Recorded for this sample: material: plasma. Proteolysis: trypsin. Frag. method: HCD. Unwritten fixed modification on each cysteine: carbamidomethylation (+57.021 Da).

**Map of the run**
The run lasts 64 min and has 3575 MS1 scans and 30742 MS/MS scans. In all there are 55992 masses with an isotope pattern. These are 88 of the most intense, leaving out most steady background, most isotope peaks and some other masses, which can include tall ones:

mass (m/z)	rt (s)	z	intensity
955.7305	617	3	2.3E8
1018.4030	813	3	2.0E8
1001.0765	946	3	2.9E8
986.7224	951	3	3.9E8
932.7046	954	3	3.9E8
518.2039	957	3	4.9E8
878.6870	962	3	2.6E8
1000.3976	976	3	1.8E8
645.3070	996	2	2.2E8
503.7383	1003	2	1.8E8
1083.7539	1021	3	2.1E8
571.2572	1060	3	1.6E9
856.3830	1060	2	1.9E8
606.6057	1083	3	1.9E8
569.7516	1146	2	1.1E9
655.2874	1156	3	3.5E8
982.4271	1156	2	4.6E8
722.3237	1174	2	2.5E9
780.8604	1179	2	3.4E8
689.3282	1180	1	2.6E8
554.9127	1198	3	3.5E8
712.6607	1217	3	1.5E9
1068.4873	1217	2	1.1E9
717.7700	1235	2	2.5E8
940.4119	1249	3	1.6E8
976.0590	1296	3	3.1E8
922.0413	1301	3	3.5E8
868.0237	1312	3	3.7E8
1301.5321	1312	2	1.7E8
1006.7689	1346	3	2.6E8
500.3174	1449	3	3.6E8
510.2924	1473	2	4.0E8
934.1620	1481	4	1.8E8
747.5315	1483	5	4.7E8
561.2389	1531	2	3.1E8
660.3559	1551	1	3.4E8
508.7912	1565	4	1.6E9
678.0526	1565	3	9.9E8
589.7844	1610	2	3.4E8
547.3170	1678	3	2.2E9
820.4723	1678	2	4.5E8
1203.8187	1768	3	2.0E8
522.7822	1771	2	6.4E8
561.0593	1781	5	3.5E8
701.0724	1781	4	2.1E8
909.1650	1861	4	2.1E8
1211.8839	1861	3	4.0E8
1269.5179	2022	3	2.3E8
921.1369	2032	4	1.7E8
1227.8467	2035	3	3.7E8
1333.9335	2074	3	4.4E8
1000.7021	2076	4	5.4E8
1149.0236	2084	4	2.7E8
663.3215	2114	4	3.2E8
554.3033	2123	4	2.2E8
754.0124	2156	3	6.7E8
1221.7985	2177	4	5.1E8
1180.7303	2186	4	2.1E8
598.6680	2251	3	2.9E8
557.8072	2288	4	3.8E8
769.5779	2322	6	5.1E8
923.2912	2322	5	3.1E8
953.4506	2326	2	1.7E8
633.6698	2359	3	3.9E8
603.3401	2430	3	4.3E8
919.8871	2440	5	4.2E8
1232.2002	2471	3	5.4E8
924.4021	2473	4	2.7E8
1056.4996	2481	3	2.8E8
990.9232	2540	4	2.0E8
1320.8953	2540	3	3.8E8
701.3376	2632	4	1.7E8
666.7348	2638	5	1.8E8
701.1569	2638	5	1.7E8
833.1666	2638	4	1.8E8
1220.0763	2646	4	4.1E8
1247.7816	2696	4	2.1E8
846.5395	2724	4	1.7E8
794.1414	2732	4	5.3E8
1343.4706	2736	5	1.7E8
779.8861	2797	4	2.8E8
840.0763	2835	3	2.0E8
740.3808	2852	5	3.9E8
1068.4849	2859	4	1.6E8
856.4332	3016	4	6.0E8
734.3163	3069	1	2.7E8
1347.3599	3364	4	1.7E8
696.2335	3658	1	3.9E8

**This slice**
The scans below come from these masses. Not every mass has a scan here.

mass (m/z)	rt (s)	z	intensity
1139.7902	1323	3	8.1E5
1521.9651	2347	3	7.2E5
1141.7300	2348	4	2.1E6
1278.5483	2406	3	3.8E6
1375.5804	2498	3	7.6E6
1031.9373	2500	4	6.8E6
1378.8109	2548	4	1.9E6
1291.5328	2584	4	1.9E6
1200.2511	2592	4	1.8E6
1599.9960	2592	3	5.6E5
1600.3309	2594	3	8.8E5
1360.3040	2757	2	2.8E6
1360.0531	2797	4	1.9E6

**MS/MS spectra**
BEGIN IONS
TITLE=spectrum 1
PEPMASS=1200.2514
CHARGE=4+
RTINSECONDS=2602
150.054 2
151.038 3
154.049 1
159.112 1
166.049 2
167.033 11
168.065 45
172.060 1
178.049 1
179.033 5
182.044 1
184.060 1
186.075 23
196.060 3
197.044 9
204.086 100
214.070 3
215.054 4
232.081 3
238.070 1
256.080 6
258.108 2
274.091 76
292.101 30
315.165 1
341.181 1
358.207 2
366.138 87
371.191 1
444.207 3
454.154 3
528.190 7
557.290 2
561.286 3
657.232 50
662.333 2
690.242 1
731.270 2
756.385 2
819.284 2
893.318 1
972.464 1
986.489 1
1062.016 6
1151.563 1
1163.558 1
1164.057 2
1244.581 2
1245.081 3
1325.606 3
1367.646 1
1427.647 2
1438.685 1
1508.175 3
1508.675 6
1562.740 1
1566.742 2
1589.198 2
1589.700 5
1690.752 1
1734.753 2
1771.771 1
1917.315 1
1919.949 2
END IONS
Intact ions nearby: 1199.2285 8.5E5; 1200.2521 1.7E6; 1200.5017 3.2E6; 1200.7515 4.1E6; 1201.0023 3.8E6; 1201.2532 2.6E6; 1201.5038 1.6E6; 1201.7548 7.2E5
Proposed sequence: SVQEIQATFFYFTPNK with an N-glycan of about 2878 Da, composition not settled
Reliability: 0.90
Could also be: -
Peak assignments:
| m/z | ion |
|---|---|
| 159.112 | a2 |
| 168.065 | HexNAc-2H2O |
| 186.075 | HexNAc-H2O |
| 204.086 | HexNAc |
| 258.108 | internal QE |
| 274.091 | NeuAc-H2O |
| 292.101 | NeuAc |
| 315.165 | b3 |
| 341.181 | y3-NH3 |
| 358.207 | y3 |
| 366.138 | HexHexNAc |
| 371.191 | internal QEI |
| 444.207 | b4 |
| 528.190 | Hex2HexNAc |
| 557.290 | b5 |
| 657.232 | HexHexNAcNeuAc |
| 756.385 | b7 |
| 986.489 | b9-H2O |
| 1062.016 | Y1++ |
| 1151.563 | b10 |
| 1163.558 | Y2++ |
| 1164.057 | Y2++ iso1 |
| 1244.581 | Y3++ |
| 1245.081 | Y3++ iso1 |
| 1325.606 | Y4++ |
| 1562.740 | b13 |
| 1919.949 | Y0 |

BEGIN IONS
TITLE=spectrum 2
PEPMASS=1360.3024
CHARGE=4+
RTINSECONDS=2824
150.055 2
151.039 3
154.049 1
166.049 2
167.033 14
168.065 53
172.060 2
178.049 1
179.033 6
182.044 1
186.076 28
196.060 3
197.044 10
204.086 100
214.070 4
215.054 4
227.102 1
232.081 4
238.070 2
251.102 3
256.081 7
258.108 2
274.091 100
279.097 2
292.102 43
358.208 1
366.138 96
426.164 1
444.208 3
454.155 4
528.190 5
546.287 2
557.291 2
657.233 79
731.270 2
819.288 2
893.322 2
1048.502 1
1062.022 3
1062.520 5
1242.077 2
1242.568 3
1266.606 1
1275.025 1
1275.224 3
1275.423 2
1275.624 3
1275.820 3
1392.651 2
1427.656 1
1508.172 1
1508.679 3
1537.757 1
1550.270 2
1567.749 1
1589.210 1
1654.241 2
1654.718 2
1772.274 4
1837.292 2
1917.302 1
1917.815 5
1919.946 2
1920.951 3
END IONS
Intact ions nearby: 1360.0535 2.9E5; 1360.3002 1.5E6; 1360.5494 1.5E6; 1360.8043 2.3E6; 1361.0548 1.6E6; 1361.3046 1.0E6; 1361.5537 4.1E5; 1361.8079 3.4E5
Proposed sequence: SVQEIQATFFYFTPN[Glycan:HexNAc6Hex7NeuAc4]K selected as M+1
Reliability: 0.90
Could also be: -
Peak assignments:
| m/z | ion |
|---|---|
| 168.065 | HexNAc-2H2O |
| 186.076 | HexNAc-H2O |
| 204.086 | HexNAc |
| 258.108 | internal QE |
| 274.091 | NeuAc-H2O |
| 292.102 | NeuAc |
| 358.208 | y3 |
| 366.138 | HexHexNAc |
| 444.208 | b4 |
| 528.190 | Hex2HexNAc |
| 557.291 | b5 |
| 657.233 | HexHexNAcNeuAc |
| 1062.022 | Y1++ |
| 1062.520 | Y1++ iso1 |
| 1919.946 | Y0 |
| 1920.951 | Y0 iso1 |

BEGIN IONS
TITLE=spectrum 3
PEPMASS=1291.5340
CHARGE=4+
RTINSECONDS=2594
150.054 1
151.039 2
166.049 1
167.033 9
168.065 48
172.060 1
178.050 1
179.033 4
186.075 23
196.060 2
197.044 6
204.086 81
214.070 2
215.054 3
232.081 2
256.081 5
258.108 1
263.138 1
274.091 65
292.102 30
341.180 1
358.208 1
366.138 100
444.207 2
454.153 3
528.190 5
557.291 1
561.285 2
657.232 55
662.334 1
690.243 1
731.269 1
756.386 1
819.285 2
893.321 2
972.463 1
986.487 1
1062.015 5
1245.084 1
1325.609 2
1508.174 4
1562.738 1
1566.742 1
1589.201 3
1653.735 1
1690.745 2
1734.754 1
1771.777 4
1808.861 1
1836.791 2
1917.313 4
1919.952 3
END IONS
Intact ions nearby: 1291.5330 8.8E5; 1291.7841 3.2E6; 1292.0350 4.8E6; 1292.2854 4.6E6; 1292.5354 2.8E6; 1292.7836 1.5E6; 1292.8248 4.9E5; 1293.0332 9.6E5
Proposed sequence: SVQEIQATFFYFTPNK, glycosylated (about 3243 Da of glycan, composition uncertain)
Reliability: 0.90
Could also be: -
Peak assignments:
| m/z | ion |
|---|---|
| 168.065 | HexNAc-2H2O |
| 186.075 | HexNAc-H2O |
| 204.086 | HexNAc |
| 258.108 | internal QE |
| 274.091 | NeuAc-H2O |
| 292.102 | NeuAc |
| 341.180 | y3-NH3 |
| 358.208 | y3 |
| 366.138 | HexHexNAc |
| 444.207 | b4 |
| 528.190 | Hex2HexNAc |
| 557.291 | b5 |
| 657.232 | HexHexNAcNeuAc |
| 756.386 | b7 |
| 986.487 | b9-H2O |
| 1062.015 | Y1++ |
| 1325.609 | Y4++ |
| 1562.738 | b13 |
| 1919.952 | Y0 |

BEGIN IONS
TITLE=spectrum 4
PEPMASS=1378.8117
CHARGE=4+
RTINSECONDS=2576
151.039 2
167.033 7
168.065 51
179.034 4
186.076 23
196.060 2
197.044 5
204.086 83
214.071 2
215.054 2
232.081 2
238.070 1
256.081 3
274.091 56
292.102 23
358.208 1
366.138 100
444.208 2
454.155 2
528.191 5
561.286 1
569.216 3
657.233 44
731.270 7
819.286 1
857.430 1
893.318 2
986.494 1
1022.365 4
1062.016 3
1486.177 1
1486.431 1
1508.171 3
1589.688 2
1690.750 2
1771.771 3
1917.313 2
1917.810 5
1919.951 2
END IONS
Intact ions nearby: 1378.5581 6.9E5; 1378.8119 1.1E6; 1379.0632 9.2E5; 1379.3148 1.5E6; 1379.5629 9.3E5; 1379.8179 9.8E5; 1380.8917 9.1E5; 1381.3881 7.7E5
Proposed sequence: SVQEIQATFFYFTPNK plus an N-glycan near 3592 Da; its composition is open
Reliability: 0.90
Could also be: -
Peak assignments:
| m/z | ion |
|---|---|
| 168.065 | HexNAc-2H2O |
| 186.076 | HexNAc-H2O |
| 204.086 | HexNAc |
| 274.091 | NeuAc-H2O |
| 292.102 | NeuAc |
| 358.208 | y3 |
| 366.138 | HexHexNAc |
| 444.208 | b4 |
| 528.191 | Hex2HexNAc |
| 657.233 | HexHexNAcNeuAc |
| 857.430 | b8 |
| 986.494 | b9-H2O |
| 1062.016 | Y1++ |
| 1919.951 | Y0 |

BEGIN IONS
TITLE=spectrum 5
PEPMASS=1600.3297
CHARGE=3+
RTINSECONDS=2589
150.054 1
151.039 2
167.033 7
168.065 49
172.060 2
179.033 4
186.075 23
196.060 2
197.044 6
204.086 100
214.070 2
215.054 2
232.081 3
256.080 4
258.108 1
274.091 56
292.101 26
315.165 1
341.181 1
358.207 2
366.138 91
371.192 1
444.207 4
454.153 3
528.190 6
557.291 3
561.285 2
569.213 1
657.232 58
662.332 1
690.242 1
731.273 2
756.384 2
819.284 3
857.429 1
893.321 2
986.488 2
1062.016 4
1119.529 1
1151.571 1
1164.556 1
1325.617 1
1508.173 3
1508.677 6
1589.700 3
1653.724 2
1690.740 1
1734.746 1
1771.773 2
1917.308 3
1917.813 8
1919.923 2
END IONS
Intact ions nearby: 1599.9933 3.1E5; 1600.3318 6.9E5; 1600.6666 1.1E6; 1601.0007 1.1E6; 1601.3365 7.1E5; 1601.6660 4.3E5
Proposed sequence: SVQEIQATFFYFTPNK carrying about 2879 Da of N-glycan of unsettled composition
Reliability: 0.90
Could also be: -
Peak assignments:
| m/z | ion |
|---|---|
| 168.065 | HexNAc-2H2O |
| 186.075 | HexNAc-H2O |
| 204.086 | HexNAc |
| 258.108 | internal QE |
| 274.091 | NeuAc-H2O |
| 292.101 | NeuAc |
| 315.165 | b3 |
| 341.181 | y3-NH3 |
| 358.207 | y3 |
| 366.138 | HexHexNAc |
| 371.192 | internal QEI |
| 444.207 | b4 |
| 528.190 | Hex2HexNAc |
| 557.291 | b5 |
| 657.232 | HexHexNAcNeuAc |
| 756.384 | b7 |
| 857.429 | b8 |
| 986.488 | b9-H2O |
| 1062.016 | Y1++ |
| 1151.571 | b10 |
| 1164.556 | y9 |
| 1325.617 | Y4++ |

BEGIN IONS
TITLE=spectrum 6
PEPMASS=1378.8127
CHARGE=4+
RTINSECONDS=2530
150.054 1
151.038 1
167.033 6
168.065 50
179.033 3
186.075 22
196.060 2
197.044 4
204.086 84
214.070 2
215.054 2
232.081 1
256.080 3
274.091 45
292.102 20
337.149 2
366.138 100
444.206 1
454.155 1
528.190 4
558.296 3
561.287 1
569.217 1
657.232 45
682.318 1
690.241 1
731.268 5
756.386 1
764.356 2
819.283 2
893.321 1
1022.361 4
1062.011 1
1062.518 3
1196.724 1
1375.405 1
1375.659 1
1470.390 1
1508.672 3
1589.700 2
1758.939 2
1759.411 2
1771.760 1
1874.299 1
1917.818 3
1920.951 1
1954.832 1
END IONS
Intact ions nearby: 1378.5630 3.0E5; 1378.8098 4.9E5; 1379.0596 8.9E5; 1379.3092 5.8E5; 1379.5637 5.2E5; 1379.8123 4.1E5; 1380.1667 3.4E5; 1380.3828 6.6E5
Proposed sequence: unassigned

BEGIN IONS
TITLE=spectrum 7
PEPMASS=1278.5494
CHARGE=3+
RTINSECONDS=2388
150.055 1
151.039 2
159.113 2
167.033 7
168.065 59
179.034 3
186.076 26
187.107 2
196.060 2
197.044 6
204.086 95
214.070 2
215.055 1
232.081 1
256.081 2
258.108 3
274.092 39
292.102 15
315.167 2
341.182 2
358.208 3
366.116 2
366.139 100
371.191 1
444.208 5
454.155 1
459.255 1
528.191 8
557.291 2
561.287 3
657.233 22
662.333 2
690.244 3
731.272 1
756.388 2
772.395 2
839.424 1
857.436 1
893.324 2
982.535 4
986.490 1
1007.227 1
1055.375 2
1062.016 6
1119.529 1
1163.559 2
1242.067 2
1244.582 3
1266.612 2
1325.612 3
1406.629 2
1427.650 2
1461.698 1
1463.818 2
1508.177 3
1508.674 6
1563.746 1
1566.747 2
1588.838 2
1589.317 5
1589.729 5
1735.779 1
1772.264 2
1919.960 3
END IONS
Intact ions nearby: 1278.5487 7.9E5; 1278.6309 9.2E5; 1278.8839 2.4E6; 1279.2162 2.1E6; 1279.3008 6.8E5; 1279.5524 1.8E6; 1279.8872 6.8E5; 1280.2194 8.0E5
Proposed sequence: SVQEIQATFFYFTPN[Glycan:HexNAc4Hex5NeuAc1]K
Reliability: 0.90
Could also be: -
Peak assignments:
| m/z | ion |
|---|---|
| 159.113 | a2 |
| 168.065 | HexNAc-2H2O |
| 186.076 | HexNAc-H2O |
| 187.107 | b2 |
| 204.086 | HexNAc |
| 258.108 | internal QE |
| 274.092 | NeuAc-H2O |
| 292.102 | NeuAc |
| 315.167 | b3 |
| 341.182 | y3-NH3 |
| 358.208 | y3 |
| 366.139 | HexHexNAc |
| 371.191 | internal QEI |
| 444.208 | b4 |
| 459.255 | y4 |
| 528.191 | Hex2HexNAc |
| 557.291 | b5 |
| 657.233 | HexHexNAcNeuAc |
| 756.388 | b7 |
| 839.424 | b8-H2O |
| 857.436 | b8 |
| 986.490 | b9-H2O |
| 1062.016 | Y1++ |
| 1163.559 | Y2++ |
| 1244.582 | Y3++ |
| 1325.612 | Y4++ |
| 1406.629 | Y5++ |
| 1461.698 | b12 |
| 1919.960 | Y0 |

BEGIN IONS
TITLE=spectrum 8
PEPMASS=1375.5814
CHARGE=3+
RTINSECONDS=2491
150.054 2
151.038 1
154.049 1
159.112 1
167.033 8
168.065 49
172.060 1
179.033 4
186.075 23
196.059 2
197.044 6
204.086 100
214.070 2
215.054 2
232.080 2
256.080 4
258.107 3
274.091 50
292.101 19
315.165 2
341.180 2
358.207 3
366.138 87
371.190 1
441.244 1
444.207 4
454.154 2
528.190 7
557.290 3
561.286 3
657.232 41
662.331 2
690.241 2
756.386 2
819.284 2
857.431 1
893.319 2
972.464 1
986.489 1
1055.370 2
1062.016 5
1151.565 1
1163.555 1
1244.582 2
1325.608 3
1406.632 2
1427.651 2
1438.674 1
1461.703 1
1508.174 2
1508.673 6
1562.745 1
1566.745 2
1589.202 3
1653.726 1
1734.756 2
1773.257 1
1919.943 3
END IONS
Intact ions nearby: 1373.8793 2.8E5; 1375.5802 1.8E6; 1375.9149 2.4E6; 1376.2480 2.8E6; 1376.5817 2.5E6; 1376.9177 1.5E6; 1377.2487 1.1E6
Proposed sequence: SVQEIQATFFYFTPN[Glycan:HexNAc4Hex5NeuAc2]K
Reliability: 0.90
Could also be: -
Peak assignments:
| m/z | ion |
|---|---|
| 159.112 | a2 |
| 168.065 | HexNAc-2H2O |
| 186.075 | HexNAc-H2O |
| 204.086 | HexNAc |
| 258.107 | internal QE |
| 274.091 | NeuAc-H2O |
| 292.101 | NeuAc |
| 315.165 | b3 |
| 341.180 | y3-NH3 |
| 358.207 | y3 |
| 366.138 | HexHexNAc |
| 371.190 | internal QEI |
| 441.244 | y4-H2O |
| 444.207 | b4 |
| 528.190 | Hex2HexNAc |
| 557.290 | b5 |
| 657.232 | HexHexNAcNeuAc |
| 756.386 | b7 |
| 857.431 | b8 |
| 986.489 | b9-H2O |
| 1062.016 | Y1++ |
| 1151.565 | b10 |
| 1163.555 | Y2++ |
| 1244.582 | Y3++ |
| 1325.608 | Y4++ |
| 1406.632 | Y5++ |
| 1461.703 | b12 |
| 1562.745 | b13 |
| 1919.943 | Y0 |

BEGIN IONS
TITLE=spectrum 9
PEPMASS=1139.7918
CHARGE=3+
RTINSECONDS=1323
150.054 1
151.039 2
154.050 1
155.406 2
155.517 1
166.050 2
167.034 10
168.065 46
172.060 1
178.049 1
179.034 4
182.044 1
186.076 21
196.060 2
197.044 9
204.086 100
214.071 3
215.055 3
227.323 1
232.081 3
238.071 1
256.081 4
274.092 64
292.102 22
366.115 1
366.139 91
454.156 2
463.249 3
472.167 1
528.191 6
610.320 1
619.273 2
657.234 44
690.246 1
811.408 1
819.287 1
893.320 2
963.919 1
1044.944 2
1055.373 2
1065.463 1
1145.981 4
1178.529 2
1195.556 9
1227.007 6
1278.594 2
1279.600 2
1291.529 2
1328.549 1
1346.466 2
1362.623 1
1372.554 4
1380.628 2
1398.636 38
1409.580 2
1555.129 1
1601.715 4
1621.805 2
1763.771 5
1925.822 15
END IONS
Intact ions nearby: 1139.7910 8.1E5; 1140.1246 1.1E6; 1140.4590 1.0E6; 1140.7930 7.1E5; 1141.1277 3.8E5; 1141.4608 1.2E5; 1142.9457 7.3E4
Proposed sequence: DIENFNSTQK plus an N-glycan near 2222 Da; its composition is open
Reliability: 0.90
Could also be: -
Peak assignments:
| m/z | ion |
|---|---|
| 168.065 | HexNAc-2H2O |
| 186.076 | HexNAc-H2O |
| 204.086 | HexNAc |
| 274.092 | NeuAc-H2O |
| 292.102 | NeuAc |
| 366.139 | HexHexNAc |
| 463.249 | y4 |
| 528.191 | Hex2HexNAc |
| 619.273 | b5 |
| 657.234 | HexHexNAcNeuAc |
| 1195.556 | Y0 |
| 1398.636 | Y1 |
| 1601.715 | Y2 |
| 1763.771 | Y3 |
| 1925.822 | Y4 |

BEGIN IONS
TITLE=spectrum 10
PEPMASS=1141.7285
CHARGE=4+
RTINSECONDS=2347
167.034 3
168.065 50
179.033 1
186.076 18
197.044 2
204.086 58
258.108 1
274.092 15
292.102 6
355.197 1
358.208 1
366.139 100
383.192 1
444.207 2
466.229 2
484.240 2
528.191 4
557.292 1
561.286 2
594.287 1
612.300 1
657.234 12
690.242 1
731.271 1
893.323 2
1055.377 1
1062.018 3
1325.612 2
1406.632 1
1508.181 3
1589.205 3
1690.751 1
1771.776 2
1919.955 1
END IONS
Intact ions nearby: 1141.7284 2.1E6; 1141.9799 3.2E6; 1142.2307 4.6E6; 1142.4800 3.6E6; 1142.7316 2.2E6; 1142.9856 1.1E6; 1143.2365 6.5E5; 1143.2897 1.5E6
Proposed sequence: SVQEIQATFFYFTPN[Glycan:HexNAc6Hex7NeuAc1]K
Reliability: 0.90
Could also be: -
Peak assignments:
| m/z | ion |
|---|---|
| 168.065 | HexNAc-2H2O |
| 186.076 | HexNAc-H2O |
| 204.086 | HexNAc |
| 258.108 | internal QE |
| 274.092 | NeuAc-H2O |
| 292.102 | NeuAc |
| 358.208 | y3 |
| 366.139 | HexHexNAc |
| 444.207 | b4 |
| 528.191 | Hex2HexNAc |
| 557.292 | b5 |
| 657.234 | HexHexNAcNeuAc |
| 1062.018 | Y1++ |
| 1325.612 | Y4++ |
| 1406.632 | Y5++ |
| 1919.955 | Y0 |

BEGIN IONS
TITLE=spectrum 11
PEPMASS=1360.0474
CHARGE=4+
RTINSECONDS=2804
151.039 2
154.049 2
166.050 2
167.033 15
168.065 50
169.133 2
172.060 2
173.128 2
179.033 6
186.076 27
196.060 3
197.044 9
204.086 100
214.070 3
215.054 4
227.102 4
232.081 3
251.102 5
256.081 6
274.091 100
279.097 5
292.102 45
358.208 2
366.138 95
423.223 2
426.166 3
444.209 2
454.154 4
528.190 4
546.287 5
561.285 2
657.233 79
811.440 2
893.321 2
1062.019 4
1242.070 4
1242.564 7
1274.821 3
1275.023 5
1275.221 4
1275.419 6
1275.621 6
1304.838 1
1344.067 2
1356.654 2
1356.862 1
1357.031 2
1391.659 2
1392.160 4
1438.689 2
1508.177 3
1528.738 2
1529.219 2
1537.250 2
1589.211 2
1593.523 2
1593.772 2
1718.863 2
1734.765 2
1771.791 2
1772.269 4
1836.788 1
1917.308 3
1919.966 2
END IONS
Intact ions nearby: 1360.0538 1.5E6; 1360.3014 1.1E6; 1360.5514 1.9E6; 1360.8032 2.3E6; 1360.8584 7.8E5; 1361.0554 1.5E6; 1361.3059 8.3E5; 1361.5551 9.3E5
Proposed sequence: unassigned

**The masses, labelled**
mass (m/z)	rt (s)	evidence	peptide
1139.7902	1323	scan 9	DIENFNSTQK, glycosylated (about 2222 Da of glycan, composition uncertain)
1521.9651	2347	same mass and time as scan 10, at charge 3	SVQEIQATFFYFTPN[Glycan:HexNAc6Hex7NeuAc1]K
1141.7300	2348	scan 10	SVQEIQATFFYFTPN[Glycan:HexNAc6Hex7NeuAc1]K
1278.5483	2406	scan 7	SVQEIQATFFYFTPN[Glycan:HexNAc4Hex5NeuAc1]K
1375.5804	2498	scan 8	SVQEIQATFFYFTPN[Glycan:HexNAc4Hex5NeuAc2]K
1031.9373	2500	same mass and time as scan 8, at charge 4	SVQEIQATFFYFTPN[Glycan:HexNAc4Hex5NeuAc2]K
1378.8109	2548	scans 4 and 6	SVQEIQATFFYFTPNK plus an N-glycan near 3592 Da; its composition is open
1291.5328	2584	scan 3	SVQEIQATFFYFTPNK plus an N-glycan near 3243 Da; its composition is open
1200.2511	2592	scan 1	SVQEIQATFFYFTPNK, glycosylated (about 2878 Da of glycan, composition uncertain)
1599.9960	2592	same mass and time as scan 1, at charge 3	SVQEIQATFFYFTPNK, glycosylated (about 2878 Da of glycan, composition uncertain)
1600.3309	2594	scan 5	SVQEIQATFFYFTPNK, glycosylated (about 2879 Da of glycan, composition uncertain)
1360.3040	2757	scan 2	SVQEIQATFFYFTPN[Glycan:HexNAc6Hex7NeuAc4]K selected as M+1
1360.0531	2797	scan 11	unknown